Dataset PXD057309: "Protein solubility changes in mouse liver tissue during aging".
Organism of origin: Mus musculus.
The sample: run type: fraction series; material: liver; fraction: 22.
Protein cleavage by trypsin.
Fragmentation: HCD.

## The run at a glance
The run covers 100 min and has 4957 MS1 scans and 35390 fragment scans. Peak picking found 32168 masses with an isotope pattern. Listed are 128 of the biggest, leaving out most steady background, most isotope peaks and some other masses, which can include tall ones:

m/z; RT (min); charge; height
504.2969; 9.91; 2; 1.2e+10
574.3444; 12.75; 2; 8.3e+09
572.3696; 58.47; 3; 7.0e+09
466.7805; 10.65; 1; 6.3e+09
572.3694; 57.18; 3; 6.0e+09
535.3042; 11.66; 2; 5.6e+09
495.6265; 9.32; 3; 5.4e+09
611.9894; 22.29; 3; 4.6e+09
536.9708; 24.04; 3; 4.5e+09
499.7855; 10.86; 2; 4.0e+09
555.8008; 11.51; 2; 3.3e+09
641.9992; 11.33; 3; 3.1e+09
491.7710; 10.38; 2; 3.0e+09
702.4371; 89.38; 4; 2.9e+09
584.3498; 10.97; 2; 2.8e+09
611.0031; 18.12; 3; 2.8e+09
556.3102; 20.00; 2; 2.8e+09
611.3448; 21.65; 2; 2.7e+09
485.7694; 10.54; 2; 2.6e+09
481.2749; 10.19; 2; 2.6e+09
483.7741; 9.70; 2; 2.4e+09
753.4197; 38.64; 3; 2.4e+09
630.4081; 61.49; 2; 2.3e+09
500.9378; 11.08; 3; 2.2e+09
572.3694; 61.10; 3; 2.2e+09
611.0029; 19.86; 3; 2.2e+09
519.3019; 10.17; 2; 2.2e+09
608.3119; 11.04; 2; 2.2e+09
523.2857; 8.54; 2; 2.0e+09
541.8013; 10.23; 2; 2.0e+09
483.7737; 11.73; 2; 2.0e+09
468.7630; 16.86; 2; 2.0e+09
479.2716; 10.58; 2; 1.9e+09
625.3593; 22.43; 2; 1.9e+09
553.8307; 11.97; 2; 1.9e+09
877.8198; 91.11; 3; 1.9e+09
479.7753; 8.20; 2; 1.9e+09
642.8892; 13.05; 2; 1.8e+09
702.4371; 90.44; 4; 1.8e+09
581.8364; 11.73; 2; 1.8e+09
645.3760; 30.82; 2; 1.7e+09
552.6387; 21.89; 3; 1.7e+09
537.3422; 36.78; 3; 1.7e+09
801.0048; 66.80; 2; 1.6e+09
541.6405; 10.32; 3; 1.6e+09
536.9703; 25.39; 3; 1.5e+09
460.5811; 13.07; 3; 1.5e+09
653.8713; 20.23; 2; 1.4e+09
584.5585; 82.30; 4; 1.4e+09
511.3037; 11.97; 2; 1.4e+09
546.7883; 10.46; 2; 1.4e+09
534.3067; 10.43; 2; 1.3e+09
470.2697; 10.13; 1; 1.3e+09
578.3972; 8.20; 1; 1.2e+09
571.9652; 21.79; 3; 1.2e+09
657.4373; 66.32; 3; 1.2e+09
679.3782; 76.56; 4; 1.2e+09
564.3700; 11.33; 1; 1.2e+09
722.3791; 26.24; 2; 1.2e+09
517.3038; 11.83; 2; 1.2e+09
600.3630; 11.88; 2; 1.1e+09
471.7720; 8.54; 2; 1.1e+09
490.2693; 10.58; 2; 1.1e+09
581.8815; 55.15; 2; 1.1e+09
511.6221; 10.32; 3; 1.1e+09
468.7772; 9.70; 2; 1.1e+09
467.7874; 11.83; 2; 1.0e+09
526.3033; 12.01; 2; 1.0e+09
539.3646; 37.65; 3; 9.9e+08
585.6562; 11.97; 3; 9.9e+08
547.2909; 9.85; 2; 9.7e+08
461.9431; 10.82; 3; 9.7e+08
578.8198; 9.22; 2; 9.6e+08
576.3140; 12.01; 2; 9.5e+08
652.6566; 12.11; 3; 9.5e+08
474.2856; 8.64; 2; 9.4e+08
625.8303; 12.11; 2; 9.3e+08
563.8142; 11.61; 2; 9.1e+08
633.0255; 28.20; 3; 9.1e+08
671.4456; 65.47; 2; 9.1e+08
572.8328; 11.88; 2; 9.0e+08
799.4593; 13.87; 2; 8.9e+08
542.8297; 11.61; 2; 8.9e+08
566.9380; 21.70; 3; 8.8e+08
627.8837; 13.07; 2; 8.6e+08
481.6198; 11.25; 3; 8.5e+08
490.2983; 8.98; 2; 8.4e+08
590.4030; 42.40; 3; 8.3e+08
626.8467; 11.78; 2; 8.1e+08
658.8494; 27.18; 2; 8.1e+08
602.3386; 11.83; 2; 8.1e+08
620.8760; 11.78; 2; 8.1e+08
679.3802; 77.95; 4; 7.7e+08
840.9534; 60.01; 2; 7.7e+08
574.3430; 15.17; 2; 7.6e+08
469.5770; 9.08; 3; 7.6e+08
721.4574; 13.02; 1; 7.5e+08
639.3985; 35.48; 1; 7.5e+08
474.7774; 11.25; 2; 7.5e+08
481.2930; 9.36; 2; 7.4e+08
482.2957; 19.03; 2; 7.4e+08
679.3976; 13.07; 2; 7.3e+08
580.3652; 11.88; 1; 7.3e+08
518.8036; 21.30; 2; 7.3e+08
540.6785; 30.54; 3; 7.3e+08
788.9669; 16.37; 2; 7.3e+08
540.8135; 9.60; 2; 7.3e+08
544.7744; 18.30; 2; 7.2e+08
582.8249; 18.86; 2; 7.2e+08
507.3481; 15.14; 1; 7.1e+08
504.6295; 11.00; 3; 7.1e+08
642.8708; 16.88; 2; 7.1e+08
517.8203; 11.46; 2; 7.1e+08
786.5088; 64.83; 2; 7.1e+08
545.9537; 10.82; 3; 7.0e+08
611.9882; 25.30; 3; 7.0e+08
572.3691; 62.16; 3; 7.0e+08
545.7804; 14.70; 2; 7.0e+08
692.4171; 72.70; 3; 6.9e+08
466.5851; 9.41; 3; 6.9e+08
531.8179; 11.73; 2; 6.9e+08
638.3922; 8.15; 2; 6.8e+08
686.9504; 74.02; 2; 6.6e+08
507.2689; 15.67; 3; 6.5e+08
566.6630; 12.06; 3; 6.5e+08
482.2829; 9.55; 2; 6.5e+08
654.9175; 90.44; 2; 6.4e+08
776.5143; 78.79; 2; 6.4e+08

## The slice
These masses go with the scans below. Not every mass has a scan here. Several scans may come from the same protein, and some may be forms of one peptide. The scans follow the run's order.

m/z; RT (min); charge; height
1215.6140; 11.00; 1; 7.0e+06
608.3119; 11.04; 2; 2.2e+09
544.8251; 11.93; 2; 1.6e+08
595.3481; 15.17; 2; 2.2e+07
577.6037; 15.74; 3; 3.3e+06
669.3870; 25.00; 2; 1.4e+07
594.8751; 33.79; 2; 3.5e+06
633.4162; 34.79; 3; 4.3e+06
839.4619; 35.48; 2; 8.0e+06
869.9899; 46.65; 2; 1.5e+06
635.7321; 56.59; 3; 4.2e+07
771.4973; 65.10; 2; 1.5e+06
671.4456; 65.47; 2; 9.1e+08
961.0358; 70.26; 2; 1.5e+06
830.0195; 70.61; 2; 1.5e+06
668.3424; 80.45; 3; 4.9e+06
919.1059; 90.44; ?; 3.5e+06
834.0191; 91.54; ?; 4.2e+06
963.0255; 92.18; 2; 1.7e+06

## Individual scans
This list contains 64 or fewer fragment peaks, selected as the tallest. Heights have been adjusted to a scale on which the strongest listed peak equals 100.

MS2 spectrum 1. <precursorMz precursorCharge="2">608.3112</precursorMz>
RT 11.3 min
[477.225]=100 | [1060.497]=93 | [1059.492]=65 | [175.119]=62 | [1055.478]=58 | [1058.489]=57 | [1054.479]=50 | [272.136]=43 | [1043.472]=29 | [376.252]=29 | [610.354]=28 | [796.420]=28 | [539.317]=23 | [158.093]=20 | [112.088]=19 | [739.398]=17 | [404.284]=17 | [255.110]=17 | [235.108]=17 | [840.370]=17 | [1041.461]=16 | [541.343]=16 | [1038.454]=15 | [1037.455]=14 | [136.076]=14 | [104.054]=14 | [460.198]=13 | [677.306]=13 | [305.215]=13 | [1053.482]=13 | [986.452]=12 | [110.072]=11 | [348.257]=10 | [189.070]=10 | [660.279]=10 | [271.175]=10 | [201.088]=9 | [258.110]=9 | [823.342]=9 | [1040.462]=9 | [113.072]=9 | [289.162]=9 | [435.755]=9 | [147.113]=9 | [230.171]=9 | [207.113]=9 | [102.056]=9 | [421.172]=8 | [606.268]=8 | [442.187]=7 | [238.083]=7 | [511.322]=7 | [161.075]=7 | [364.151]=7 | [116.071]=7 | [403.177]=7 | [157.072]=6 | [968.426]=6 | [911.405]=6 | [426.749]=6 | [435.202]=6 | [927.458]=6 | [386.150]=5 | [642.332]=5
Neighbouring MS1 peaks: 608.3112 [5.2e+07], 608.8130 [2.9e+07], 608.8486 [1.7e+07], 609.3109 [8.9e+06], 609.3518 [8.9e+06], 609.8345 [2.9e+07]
Possible sequences: {"[TMTpro]-AYAEGMNR": 0.99}
Ions assigned: y1+ = 175.119; y2+ = 289.162; y4+ = 477.225; y5+ = 606.268; y6+ = 677.306; y7+ = 840.370; b1+ = 376.252; b2+ = 539.317; b3+ = 610.354; b4+ = 739.398; b5+ = 796.420; b6+ = 927.458; y1-NH3+ = 158.093; y2-NH3+ = 272.136; y3-NH3+ = 403.177; y4-NH3+ = 460.198; y6-NH3+ = 660.279; y7-NH3+ = 823.342; a1+ = 348.257; a2+ = 511.322; int(GM-CO) = 161.075; int(GM) = 189.070; int(AE) = 201.088; int(YA-CO) = 207.113; int(YA) = 235.108; int(AEG) = 258.110; int(YAE) = 364.151; int(YAEG) = 421.172; immonium E = 102.056; immonium M = 104.054; immonium R-NH3 = 112.088; immonium Y = 136.076; cleaved tag = 305.215

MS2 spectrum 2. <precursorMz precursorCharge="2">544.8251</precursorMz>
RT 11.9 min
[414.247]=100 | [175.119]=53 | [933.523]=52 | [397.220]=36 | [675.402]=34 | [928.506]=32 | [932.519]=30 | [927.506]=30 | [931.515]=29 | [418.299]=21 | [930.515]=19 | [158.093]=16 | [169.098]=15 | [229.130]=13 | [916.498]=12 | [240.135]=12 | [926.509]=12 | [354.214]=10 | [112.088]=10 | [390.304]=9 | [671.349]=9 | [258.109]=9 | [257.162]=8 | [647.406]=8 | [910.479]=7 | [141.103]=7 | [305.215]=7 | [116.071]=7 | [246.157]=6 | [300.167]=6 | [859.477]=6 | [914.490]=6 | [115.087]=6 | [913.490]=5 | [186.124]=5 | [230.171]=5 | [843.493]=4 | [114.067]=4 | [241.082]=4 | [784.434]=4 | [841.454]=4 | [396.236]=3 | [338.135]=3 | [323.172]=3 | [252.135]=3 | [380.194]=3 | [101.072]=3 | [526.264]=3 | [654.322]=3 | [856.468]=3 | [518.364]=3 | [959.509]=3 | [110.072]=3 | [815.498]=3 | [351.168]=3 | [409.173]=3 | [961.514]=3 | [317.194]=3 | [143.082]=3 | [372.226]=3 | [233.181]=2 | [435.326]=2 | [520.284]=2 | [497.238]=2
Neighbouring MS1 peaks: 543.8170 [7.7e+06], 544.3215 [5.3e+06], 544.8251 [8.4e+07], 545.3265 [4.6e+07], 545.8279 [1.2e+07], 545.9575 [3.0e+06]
Possible sequences: {"[TMTpro]-LQEPAAR": 0.99}
Ions assigned: y1+ = 175.119; y2+ = 246.157; y3+ = 317.194; y4+ = 414.247; y6+ = 671.349; b1+ = 418.299; b3+ = 675.402; b5+ = 843.493; y1-NH3+ = 158.093; y2-NH3+ = 229.130; y3-NH3+ = 300.167; y4-H2O+ = 396.236; y4-NH3+ = 397.220; y5-NH3+ = 526.264; y6-NH3+ = 654.322; a1+ = 390.304; a2+ = 518.364; a3+ = 647.406; a5+ = 815.498; int(AA-CO) = 115.087; int(PA-CO) = 141.103; int(AA) = 143.082; int(PA) = 169.098; int(PAA) = 240.135; int(QE) = 258.109; immonium Q = 101.072; immonium R-NH3 = 112.088; cleaved tag = 305.215

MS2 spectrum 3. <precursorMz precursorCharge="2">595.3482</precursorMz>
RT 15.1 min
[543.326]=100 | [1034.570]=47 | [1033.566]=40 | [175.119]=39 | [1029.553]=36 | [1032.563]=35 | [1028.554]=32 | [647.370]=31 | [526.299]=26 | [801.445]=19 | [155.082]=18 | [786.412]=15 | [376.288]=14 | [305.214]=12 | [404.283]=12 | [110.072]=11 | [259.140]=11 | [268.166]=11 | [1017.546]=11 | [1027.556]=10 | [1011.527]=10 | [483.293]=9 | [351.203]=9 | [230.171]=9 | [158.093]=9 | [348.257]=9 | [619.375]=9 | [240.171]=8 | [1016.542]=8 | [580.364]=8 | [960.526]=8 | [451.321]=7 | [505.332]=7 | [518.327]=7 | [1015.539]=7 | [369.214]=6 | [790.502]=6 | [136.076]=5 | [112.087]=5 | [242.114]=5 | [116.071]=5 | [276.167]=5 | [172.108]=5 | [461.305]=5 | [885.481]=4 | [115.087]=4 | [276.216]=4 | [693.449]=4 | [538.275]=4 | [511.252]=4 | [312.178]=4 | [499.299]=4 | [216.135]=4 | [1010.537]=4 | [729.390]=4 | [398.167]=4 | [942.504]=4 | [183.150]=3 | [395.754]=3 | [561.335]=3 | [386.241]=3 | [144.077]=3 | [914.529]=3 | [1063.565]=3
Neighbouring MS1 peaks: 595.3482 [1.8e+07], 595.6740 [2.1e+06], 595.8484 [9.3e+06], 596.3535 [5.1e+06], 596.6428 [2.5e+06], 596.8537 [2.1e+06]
Possible sequences: {"[TMTpro]-VGGEPGITR": 0.99}
Ions assigned: y1+ = 175.119; y2+ = 276.167; y5+ = 543.326; y7+ = 729.390; y8+ = 786.412; b1+ = 404.283; b2+ = 461.305; b3+ = 518.327; b4+ = 647.370; b6+ = 801.445; b7+ = 914.529; y1-NH3+ = 158.093; y2-NH3+ = 259.140; y5-NH3+ = 526.299; a1+ = 376.288; a4+ = 619.375; int(PGI) = 268.166; int(PGIT) = 369.214; immonium R-NH3 = 112.087; cleaved tag = 305.214

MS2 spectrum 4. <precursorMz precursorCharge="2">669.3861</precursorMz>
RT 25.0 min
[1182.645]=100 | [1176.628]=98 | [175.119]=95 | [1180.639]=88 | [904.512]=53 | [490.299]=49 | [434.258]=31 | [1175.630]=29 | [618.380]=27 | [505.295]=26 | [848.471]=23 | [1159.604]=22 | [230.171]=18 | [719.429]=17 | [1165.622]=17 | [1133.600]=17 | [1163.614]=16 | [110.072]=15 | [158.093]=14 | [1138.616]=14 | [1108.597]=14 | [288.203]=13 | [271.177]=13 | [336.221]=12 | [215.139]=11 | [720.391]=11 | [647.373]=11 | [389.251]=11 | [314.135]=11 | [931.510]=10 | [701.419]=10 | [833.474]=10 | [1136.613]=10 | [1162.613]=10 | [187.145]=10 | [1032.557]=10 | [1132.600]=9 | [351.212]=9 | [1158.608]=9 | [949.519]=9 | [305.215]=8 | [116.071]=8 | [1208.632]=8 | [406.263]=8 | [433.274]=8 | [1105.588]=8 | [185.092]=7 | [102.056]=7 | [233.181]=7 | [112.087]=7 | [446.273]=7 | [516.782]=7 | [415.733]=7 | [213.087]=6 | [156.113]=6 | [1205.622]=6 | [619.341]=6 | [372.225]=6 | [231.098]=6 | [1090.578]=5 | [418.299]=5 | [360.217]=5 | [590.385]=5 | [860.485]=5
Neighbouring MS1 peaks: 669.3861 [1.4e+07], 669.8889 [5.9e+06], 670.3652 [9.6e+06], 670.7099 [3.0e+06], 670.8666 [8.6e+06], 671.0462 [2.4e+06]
Possible sequences: {"[TMTpro]-EALTETTLR": 0.99}
Ions assigned: y1+ = 175.119; y2+ = 288.203; y3+ = 389.251; y4+ = 490.299; y5+ = 619.341; y6+ = 720.391; y7+ = 833.474; y8+ = 904.512; b1+ = 434.258; b2+ = 505.295; b3+ = 618.380; b4+ = 719.429; b5+ = 848.471; b6+ = 949.519; y1-NH3+ = 158.093; y2-NH3+ = 271.177; y3-NH3+ = 372.225; b4-H2O+ = 701.419; b6-H2O+ = 931.510; b7-H2O+ = 1032.557; a1+ = 406.263; a3+ = 590.385; int(LT-CO) = 187.145; int(TE-H2O) = 213.087; int(LT) = 215.139; int(TE) = 231.098; immonium E = 102.056; immonium R-NH3 = 112.087; cleaved tag = 305.215

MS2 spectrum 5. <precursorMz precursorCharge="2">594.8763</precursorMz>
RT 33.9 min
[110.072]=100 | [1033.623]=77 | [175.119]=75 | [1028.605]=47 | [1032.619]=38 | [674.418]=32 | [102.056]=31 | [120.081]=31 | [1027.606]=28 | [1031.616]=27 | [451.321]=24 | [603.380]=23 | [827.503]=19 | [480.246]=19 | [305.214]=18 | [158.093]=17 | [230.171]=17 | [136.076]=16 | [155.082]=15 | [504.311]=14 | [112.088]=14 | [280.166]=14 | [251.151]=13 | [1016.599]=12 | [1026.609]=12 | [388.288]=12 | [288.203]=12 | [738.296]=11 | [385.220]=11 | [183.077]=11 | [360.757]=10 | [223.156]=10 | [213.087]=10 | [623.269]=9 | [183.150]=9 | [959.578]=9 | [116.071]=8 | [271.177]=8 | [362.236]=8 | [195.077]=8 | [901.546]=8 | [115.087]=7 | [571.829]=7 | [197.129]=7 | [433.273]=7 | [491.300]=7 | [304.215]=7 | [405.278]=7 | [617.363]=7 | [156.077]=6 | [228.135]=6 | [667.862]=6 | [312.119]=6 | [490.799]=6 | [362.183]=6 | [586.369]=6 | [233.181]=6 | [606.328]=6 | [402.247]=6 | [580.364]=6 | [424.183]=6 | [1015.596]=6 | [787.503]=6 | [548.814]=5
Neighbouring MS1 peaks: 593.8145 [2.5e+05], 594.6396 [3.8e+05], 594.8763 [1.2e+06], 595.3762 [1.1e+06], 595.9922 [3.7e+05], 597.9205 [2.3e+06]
Possible sequences: {"[TMTpro]-GAAVALNIR": 0.99}
Ions assigned: y1+ = 175.119; y2+ = 288.203; y3+ = 402.247; y5+ = 586.369; b1+ = 362.236; b2+ = 433.273; b3+ = 504.311; b4+ = 603.380; b5+ = 674.418; b6+ = 787.503; b7+ = 901.546; y1-NH3+ = 158.093; y2-NH3+ = 271.177; y3-NH3+ = 385.220; a2+ = 405.278; immonium R-NH3 = 112.088; cleaved tag = 305.214

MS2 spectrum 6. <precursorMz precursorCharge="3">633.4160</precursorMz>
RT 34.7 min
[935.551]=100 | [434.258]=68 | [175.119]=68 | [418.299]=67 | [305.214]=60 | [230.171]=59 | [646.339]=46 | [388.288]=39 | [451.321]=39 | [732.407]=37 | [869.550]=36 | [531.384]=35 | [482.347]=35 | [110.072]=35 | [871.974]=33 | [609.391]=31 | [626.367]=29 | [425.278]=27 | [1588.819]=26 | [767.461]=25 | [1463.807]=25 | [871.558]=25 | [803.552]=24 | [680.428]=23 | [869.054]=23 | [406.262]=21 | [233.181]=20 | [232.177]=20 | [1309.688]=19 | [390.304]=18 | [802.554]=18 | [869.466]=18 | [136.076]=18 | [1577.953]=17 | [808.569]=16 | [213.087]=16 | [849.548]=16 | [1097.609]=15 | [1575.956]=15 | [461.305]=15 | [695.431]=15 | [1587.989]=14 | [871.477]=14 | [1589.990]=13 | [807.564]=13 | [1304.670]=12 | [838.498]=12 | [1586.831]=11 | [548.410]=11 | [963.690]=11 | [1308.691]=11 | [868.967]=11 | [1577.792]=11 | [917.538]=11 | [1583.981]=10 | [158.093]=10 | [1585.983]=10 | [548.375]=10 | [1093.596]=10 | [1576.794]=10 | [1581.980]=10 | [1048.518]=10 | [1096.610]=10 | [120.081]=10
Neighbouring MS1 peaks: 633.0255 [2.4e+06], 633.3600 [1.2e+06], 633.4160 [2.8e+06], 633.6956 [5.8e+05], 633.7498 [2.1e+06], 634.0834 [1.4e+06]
Possible sequences: {"[TMTpro]-LLK[TMTpro]PASAGTK[TMTpro]": 0.99}
Ions assigned: y1+ = 451.321; y3+ = 609.391; y4+ = 680.428; y5+ = 767.461; y6+ = 838.498; y7+ = 935.551; b1+ = 418.299; b2+ = 531.384; b3+ = 963.690; b3++ = 482.347; y7-H2O+ = 917.538; a1+ = 390.304; cleaved tag = 305.214
Further peaks fit a co-eluting peptide: [TMTpro]-EPDLSSDIK[TMTpro]ER [z=3] - y1+ = 175.119; b3+ = 646.339; y4+ = 849.548; b7+ = 1048.518; y10+ = 1463.807

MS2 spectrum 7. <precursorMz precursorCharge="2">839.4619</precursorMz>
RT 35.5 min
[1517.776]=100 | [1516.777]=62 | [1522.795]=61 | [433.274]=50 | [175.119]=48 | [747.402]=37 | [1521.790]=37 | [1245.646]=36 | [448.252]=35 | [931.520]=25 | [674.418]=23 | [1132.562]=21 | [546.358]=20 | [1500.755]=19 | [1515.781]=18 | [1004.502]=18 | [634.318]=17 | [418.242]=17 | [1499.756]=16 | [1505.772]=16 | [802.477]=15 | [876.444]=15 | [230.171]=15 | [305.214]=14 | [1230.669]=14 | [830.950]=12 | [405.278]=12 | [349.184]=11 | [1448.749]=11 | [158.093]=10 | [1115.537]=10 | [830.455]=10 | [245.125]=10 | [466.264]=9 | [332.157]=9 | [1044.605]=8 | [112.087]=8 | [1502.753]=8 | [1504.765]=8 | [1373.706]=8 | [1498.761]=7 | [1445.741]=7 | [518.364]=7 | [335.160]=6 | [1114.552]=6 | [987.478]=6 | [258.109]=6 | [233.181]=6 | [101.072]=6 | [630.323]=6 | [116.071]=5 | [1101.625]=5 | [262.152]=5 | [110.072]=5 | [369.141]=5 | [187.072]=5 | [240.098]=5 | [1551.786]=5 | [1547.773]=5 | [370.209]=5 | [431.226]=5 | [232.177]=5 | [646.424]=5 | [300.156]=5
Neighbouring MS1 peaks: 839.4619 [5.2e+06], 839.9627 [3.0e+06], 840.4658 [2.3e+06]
Possible sequences: {"[TMTpro]-QLQQELGEVSSR": 0.99}
Ions assigned: y1+ = 175.119; y2+ = 262.152; y3+ = 349.184; y4+ = 448.252; y6+ = 634.318; y7+ = 747.402; y8+ = 876.444; y9+ = 1004.502; y10+ = 1132.562; y11+ = 1245.646; b1+ = 433.274; b2+ = 546.358; b3+ = 674.418; b4+ = 802.477; b5+ = 931.520; b6+ = 1044.605; b7+ = 1101.625; b8+ = 1230.669; y1-NH3+ = 158.093; y2-NH3+ = 245.125; y3-NH3+ = 332.157; y4-NH3+ = 431.226; y9-NH3+ = 987.478; y10-H2O+ = 1114.552; y10-NH3+ = 1115.537; a1+ = 405.278; a2+ = 518.364; a3+ = 646.424; precursor-H2O++ = 830.455; precursor-NH3++ = 830.950; int(GE) = 187.072; int(QE-H2O) = 240.098; int(QE) = 258.109; int(ELG) = 300.156; int(LQQ) = 370.209; immonium Q = 101.072; immonium R-NH3 = 112.087; cleaved tag = 305.214

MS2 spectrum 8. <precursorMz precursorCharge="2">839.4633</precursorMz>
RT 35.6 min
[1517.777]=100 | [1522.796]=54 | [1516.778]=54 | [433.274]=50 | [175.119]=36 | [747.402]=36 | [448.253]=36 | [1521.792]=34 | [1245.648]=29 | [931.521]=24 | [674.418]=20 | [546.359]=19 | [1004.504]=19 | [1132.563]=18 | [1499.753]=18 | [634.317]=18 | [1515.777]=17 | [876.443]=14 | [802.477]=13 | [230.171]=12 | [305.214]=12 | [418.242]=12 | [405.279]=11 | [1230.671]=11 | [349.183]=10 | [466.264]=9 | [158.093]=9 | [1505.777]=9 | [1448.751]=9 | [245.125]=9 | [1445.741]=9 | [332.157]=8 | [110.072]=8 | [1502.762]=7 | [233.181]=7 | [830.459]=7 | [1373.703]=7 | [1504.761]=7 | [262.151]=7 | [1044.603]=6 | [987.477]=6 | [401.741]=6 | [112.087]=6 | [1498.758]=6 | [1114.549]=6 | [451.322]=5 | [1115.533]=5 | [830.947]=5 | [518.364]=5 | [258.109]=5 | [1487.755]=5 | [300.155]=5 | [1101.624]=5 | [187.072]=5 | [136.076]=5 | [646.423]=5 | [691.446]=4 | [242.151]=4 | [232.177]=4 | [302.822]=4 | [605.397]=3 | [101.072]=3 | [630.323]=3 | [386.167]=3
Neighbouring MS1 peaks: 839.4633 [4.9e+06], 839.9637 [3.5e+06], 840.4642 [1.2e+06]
Same precursor as scan 7 and at about the same time. Shared peaks include that scan's y3+, y4+, y6+, y7+, y8+, y9+, y10+ and y11+.
Possible sequences: {"[TMTpro]-QLQQELGEVSSR": 0.99}
Ions assigned: y1+ = 175.119; y2+ = 262.151; y3+ = 349.183; y4+ = 448.253; y6+ = 634.317; y7+ = 747.402; y8+ = 876.443; y9+ = 1004.504; y10+ = 1132.563; y11+ = 1245.648; b1+ = 433.274; b2+ = 546.359; b3+ = 674.418; b4+ = 802.477; b5+ = 931.521; b6+ = 1044.603; b7+ = 1101.624; b8+ = 1230.671; y1-NH3+ = 158.093; y2-NH3+ = 245.125; y3-NH3+ = 332.157; y9-NH3+ = 987.477; y10-H2O+ = 1114.549; y10-NH3+ = 1115.533; a1+ = 405.279; a2+ = 518.364; a3+ = 646.423; precursor-H2O++ = 830.459; precursor-NH3++ = 830.947; int(GE) = 187.072; int(LQ) = 242.151; int(QE) = 258.109; int(ELG) = 300.155; int(QQE) = 386.167; immonium Q = 101.072; immonium R-NH3 = 112.087; cleaved tag = 305.214

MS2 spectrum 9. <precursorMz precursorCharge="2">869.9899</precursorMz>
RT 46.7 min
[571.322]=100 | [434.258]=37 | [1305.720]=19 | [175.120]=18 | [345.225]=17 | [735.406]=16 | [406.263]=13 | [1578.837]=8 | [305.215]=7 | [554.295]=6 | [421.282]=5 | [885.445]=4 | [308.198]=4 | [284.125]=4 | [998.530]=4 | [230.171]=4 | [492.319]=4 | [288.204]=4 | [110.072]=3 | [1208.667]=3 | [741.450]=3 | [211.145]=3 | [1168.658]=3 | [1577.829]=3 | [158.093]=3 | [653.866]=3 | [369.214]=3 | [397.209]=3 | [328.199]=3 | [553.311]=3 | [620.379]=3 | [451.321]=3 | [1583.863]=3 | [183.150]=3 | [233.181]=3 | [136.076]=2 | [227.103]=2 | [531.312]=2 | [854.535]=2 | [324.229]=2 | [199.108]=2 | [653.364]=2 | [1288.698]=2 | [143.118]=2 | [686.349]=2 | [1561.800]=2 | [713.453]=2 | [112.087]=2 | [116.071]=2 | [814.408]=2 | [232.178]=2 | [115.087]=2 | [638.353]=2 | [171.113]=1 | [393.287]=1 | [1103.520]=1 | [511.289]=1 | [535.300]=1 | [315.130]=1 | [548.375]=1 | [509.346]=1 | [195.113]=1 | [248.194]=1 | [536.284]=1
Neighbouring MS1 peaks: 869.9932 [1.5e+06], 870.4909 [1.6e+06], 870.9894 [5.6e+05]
Possible sequences: {"[TMTpro]-EPPLLAQDPEGIR": 0.99}
Ions assigned: y1+ = 175.120; y2+ = 288.204; y3+ = 345.225; y5+ = 571.322; y6+ = 686.349; y7+ = 814.408; y8+ = 885.445; y9+ = 998.530; y11+ = 1208.667; y12+ = 1305.720; y12++ = 653.364; b1+ = 434.258; b2+ = 531.312; b4+ = 741.450; b5+ = 854.535; b8+ = 1168.658; y1-NH3+ = 158.093; y3-NH3+ = 328.199; y5-H2O+ = 553.311; y5-NH3+ = 554.295; y12-NH3+ = 1288.698; a1+ = 406.263; a4+ = 713.453; int(GI-CO) = 143.118; int(GI) = 171.113; int(PL-CO) = 183.150; int(PP) = 195.113; int(PE-CO) = 199.108; int(PL) = 211.145; int(PE) = 227.103; int(PEG) = 284.125; int(PPL) = 308.198; int(AQD) = 315.130; int(PLL) = 324.229; int(PEGI) = 397.209; int(PPLL) = 421.282; int(PPLLA) = 492.319; int(PPLLAQ) = 620.379; int(PLLAQD) = 638.353; immonium R-NH3 = 112.087; cleaved tag = 305.215

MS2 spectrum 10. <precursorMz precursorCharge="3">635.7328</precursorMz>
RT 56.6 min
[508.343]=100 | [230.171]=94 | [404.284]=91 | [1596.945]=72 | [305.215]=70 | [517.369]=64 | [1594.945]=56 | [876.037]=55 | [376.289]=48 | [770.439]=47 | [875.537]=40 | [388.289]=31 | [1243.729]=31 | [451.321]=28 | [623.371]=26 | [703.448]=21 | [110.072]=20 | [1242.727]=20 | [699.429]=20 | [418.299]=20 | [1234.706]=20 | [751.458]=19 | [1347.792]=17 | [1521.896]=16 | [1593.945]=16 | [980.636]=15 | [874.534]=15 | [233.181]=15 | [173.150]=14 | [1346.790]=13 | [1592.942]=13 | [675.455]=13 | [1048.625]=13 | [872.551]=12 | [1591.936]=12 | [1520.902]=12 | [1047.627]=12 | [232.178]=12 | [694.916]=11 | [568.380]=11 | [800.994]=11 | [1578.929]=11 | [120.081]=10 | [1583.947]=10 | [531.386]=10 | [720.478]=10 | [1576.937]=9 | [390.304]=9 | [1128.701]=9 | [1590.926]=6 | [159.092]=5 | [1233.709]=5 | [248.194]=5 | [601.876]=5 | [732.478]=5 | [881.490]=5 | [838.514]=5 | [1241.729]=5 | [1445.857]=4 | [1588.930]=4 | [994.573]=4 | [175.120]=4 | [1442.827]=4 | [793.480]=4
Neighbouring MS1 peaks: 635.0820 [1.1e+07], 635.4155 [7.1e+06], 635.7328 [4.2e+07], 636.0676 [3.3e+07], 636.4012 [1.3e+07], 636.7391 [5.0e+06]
Possible sequences: {"[TMTpro]-VLWK[TMTpro]FDGK[TMTpro]": 0.99}
Ions assigned: y1+ = 451.321; y2+ = 508.343; y3+ = 623.371; y4+ = 770.439; y5++ = 601.876; y6++ = 694.916; y7++ = 751.458; b1+ = 404.284; b2+ = 517.369; b3+ = 703.448; b4++ = 568.380; b6++ = 699.429; a1+ = 376.289; a3+ = 675.455; int(LWK[TMTpro]) = 732.478; int(WK[TMTpro]FD) = 881.490; immonium F = 120.081; immonium W = 159.092; cleaved tag = 305.215

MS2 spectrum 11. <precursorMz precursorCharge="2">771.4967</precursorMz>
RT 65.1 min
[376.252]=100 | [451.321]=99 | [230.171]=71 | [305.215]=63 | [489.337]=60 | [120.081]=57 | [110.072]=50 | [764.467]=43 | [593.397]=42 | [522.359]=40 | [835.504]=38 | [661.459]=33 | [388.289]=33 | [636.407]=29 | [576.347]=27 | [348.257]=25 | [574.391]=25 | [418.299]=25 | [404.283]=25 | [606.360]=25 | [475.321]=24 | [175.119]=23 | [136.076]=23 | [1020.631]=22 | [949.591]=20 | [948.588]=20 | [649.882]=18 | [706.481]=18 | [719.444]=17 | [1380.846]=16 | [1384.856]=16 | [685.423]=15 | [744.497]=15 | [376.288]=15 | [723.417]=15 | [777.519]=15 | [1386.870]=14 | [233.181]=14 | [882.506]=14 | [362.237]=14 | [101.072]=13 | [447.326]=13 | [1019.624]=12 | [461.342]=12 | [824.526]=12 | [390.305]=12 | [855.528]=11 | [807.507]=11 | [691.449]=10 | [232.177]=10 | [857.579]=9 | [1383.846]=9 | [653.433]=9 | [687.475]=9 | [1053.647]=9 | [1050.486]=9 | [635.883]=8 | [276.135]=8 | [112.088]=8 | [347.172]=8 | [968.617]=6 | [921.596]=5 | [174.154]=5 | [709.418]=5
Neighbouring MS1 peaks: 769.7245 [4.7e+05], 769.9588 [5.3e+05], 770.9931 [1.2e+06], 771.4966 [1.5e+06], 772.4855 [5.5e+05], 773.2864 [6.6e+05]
Possible sequences: {"[TMTpro]-GLVLGIYAK[TMTpro]": 0.90}
Ions assigned: y1+ = 451.321; y2+ = 522.359; y3+ = 685.423; y5+ = 855.528; y6+ = 968.617; b1+ = 362.237; b2+ = 475.321; b3+ = 574.391; b4+ = 687.475; b5+ = 744.497; b6+ = 857.579; a2+ = 447.326; immonium Y = 136.076; cleaved tag = 305.215
Further peaks fit a co-eluting peptide: [TMTpro]-AIFQAIAAK[TMTpro] [z=2] - b2+ = 489.337; y3+ = 593.397; b3+ = 636.407; y4+ = 706.481; b4+ = 764.467; y5+ = 777.519; b5+ = 835.504; b6+ = 948.588; b7+ = 1019.624

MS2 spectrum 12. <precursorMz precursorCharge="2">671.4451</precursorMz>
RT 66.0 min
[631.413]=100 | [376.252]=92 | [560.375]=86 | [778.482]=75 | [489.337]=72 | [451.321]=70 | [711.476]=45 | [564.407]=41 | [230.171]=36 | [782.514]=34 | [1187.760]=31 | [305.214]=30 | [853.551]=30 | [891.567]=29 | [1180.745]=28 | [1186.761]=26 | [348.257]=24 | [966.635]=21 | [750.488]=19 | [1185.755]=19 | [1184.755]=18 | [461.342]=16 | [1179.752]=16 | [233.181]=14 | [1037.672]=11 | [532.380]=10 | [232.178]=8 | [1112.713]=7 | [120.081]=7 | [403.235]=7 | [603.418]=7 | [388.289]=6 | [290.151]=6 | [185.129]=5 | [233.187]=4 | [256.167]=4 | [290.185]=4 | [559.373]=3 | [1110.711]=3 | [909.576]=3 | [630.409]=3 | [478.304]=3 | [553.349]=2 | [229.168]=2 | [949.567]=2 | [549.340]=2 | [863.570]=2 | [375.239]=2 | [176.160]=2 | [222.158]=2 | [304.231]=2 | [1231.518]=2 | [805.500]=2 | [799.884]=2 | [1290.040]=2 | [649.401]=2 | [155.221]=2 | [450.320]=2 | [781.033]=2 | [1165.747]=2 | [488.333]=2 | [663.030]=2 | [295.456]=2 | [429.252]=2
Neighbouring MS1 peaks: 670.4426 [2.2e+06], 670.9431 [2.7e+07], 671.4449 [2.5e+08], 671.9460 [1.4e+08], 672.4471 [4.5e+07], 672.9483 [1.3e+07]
Possible sequences: {"[TMTpro]-ALAAFLK[TMTpro]": 0.99}
Ions assigned: y1+ = 451.321; y2+ = 564.407; y3+ = 711.476; y4+ = 782.514; y5+ = 853.551; y6+ = 966.635; b1+ = 376.252; b2+ = 489.337; b3+ = 560.375; b4+ = 631.413; b5+ = 778.482; b6+ = 891.567; a1+ = 348.257; a2+ = 461.342; a3+ = 532.380; a4+ = 603.418; a5+ = 750.488; a6+ = 863.570; int(LA) = 185.129; int(LAA) = 256.167; int(AAF) = 290.151; int(LAAF) = 403.235; immonium F = 120.081; cleaved tag = 305.214

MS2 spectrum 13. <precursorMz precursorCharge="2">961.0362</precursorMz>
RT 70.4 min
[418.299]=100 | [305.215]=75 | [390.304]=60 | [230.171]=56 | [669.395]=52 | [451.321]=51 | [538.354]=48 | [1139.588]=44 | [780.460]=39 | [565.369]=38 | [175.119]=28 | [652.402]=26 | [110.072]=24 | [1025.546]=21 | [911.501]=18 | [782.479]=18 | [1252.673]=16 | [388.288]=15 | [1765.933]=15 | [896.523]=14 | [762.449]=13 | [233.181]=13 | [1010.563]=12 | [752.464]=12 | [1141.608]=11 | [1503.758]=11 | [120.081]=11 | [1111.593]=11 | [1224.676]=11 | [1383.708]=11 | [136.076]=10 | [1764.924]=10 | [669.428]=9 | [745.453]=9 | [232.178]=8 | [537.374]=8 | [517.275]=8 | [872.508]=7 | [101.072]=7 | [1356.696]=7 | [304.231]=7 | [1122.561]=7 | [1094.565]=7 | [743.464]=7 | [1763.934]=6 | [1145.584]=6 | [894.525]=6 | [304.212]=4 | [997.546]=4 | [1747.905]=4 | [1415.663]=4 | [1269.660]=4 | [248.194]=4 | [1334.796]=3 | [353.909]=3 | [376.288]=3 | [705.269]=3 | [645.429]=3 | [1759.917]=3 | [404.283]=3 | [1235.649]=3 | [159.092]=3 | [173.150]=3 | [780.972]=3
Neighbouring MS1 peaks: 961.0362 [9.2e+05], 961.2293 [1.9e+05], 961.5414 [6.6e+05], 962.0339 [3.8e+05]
Possible sequences: {"[TMTpro]-IFSQMNNIMSK[TMTpro]": 0.99}
Ions assigned: y1+ = 451.321; y2+ = 538.354; y3+ = 669.395; y4+ = 782.479; y5+ = 896.523; y6+ = 1010.563; y7+ = 1141.608; y8+ = 1269.660; y9+ = 1356.696; y10+ = 1503.758; b1+ = 418.299; b2+ = 565.369; b3+ = 652.402; b4+ = 780.460; b5+ = 911.501; b6+ = 1025.546; b7+ = 1139.588; b8+ = 1252.673; b9+ = 1383.708; b4-H2O+ = 762.449; b7-NH3+ = 1122.561; b8-NH3+ = 1235.649; a1+ = 390.304; a2+ = 537.374; a4+ = 752.464; a6+ = 997.546; a7+ = 1111.593; a8+ = 1224.676; immonium Q = 101.072; immonium F = 120.081; cleaved tag = 305.215

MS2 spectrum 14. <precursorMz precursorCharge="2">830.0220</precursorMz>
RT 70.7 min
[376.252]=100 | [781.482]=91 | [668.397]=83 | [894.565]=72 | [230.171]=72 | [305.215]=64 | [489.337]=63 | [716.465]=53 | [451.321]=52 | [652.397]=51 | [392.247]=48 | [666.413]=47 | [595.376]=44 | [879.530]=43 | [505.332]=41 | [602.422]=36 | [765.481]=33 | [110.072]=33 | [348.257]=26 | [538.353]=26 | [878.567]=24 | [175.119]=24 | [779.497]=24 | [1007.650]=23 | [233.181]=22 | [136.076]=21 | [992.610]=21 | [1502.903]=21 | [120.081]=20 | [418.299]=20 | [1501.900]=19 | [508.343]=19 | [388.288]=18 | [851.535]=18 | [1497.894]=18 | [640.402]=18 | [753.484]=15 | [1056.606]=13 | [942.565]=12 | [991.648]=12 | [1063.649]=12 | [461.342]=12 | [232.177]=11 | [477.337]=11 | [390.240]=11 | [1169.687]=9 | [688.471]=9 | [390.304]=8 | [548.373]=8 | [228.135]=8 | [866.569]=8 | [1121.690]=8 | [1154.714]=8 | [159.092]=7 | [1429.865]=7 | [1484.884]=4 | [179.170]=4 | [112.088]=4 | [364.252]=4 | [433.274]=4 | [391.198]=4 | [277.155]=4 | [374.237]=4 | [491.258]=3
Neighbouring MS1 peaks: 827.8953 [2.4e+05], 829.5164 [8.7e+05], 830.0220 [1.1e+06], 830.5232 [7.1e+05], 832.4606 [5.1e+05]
Possible sequences: {"[TMTpro]-SLYLLINSK[TMTpro]": 0.99}
Ions assigned: y1+ = 451.321; y2+ = 538.353; y3+ = 652.397; y4+ = 765.481; y5+ = 878.567; y6+ = 991.648; y7+ = 1154.714; b1+ = 392.247; b2+ = 505.332; b3+ = 668.397; b4+ = 781.482; b5+ = 894.565; b6+ = 1007.650; b7+ = 1121.690; y4-H2O++ = 374.237; a1+ = 364.252; a2+ = 477.337; a3+ = 640.402; a4+ = 753.484; a5+ = 866.569; int(LYL) = 390.240; immonium Y = 136.076; cleaved tag = 305.215

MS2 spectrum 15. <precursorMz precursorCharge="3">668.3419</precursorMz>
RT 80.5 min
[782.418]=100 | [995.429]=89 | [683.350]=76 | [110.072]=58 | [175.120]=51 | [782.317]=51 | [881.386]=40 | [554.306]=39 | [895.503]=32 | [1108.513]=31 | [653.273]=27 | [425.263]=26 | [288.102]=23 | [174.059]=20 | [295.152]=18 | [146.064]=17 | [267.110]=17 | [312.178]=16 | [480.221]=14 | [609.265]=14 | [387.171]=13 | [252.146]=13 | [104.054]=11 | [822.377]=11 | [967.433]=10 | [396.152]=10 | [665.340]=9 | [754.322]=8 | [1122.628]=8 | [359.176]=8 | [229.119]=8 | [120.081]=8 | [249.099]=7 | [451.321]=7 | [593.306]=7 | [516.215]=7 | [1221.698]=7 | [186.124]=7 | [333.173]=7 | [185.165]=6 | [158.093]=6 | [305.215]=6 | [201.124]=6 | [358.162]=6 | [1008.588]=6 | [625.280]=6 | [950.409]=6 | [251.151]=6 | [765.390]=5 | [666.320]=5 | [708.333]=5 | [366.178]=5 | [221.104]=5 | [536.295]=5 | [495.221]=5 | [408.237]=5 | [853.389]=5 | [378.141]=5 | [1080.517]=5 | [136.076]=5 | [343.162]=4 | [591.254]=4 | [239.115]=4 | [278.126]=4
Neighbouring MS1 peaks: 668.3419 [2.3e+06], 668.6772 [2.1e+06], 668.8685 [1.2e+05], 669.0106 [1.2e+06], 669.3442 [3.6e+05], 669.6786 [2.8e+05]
Possible sequences: {"[Acetyl]-MNVEHEVNLLVEEIHR": 0.99}
Ions assigned: y1+ = 175.120; y2+ = 312.178; y3+ = 425.263; y4+ = 554.306; y5+ = 683.350; y6+ = 782.418; y7+ = 895.503; y8+ = 1008.588; y9+ = 1122.628; y10+ = 1221.698; b1+ = 174.059; b2+ = 288.102; b3+ = 387.171; b4+ = 516.215; b5+ = 653.273; b6+ = 782.317; b7+ = 881.386; b8+ = 995.429; b9+ = 1108.513; y1-NH3+ = 158.093; y2-NH3+ = 295.152; y3-NH3+ = 408.237; y4-H2O+ = 536.295; y5-H2O+ = 665.340; y5-NH3+ = 666.320; y5-H2O++ = 333.173; y6-NH3+ = 765.390; a1+ = 146.064; a3+ = 359.176; a5+ = 625.280; a6+ = 754.322; a7+ = 853.389; a8+ = 967.433; a9+ = 1080.517; int(VE-CO) = 201.124; int(VE) = 229.119; int(EH-CO) = 239.115; int(EH-H2O) = 249.099; int(IH) = 251.151; int(EH) = 267.110; int(NVE) = 343.162; int(VEE) = 358.162; int(VEH) = 366.178; int(EHE-H2O) = 378.141; int(EHE) = 396.152; int(NVEH) = 480.221; int(VEHE) = 495.221; immonium M = 104.054; immonium H = 110.072

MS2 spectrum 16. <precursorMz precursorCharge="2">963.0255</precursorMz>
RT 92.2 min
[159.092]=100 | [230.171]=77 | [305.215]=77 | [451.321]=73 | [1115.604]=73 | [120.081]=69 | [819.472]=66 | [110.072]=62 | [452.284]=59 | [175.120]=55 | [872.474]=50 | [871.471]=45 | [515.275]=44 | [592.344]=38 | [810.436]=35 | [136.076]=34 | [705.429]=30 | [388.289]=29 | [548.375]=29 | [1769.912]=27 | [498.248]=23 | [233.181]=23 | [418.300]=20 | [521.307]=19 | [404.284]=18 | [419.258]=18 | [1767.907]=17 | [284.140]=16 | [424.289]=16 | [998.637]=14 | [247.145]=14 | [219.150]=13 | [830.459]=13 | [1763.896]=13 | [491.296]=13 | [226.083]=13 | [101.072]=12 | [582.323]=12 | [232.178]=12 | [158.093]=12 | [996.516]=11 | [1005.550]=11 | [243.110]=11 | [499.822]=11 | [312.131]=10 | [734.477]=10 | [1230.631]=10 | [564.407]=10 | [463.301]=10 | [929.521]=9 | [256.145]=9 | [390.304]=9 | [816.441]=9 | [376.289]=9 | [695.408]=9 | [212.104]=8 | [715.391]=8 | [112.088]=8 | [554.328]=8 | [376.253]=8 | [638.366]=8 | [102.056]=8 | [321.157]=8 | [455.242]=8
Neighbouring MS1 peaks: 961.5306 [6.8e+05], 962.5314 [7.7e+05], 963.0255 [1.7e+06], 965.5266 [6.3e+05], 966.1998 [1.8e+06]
Possible sequences: {"[TMTpro]-NYLDWLTSIPWGR": 0.90}
Ions assigned: y1+ = 175.120; y4+ = 515.275; y6+ = 715.391; y7+ = 816.441; y8+ = 929.521; y9+ = 1115.604; y10+ = 1230.631; b1+ = 419.258; b2+ = 582.323; b3+ = 695.408; b4+ = 810.436; b5+ = 996.516; y1-NH3+ = 158.093; y4-NH3+ = 498.248; a2+ = 554.328; immonium R-NH3 = 112.088; immonium Y = 136.076; immonium W = 159.092; cleaved tag = 305.215

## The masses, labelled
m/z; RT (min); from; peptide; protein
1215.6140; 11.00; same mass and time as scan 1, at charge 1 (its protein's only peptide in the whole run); [TMTpro]-AYAEGMNR; Cs (rests on one peptide)
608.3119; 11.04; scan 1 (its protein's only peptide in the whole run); [TMTpro]-AYAEGMNR; Cs (rests on one peptide)
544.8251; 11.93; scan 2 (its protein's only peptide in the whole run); [TMTpro]-LQEPAAR; Acad12 (rests on one peptide)
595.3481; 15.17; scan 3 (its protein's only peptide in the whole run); [TMTpro]-VGGEPGITR; Mtg1 (rests on one peptide)
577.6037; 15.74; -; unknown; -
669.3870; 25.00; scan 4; [TMTpro]-EALTETTLR; Ppp1r12c
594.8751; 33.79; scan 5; [TMTpro]-GAAVALNIR; Ugt2b17
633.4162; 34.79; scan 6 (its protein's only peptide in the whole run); [TMTpro]-LLK[TMTpro]PASAGTK[TMTpro]; Afg2a (rests on one peptide)
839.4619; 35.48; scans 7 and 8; [TMTpro]-QLQQELGEVSSR; Apoa5
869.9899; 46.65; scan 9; [TMTpro]-EPPLLAQDPEGIR; Apoa5
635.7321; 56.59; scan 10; [TMTpro]-VLWK[TMTpro]FDGK[TMTpro]; Ugt2b17
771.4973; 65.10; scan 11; [TMTpro]-GLVLGIYAK[TMTpro]; Lap3
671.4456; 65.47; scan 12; [TMTpro]-ALAAFLK[TMTpro]; Rps19
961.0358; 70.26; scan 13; [TMTpro]-IFSQMNNIMSK[TMTpro]; Birc6
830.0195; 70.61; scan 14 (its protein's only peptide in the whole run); [TMTpro]-SLYLLINSK[TMTpro]; Ube3c (rests on one peptide)
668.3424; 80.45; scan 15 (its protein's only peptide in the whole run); [Acetyl]-MNVEHEVNLLVEEIHR; Abracl (rests on one peptide)
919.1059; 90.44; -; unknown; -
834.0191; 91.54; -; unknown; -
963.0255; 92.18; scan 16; [TMTpro]-NYLDWLTSIPWGR; Lonp1

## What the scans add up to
- Scans 5 and 10: 2 peptides of UDP-glucuronosyltransferase 2B17 (Ugt2b17, P17717). These scans cover residues 336-343 and 411-419 of its 530 residues.
- Scans 7, 8 and 9: 2 peptides of Apolipoprotein A-V (Apoa5, Q8C7G5). These scans cover residues 76-88 and 90-101 of its 368 residues.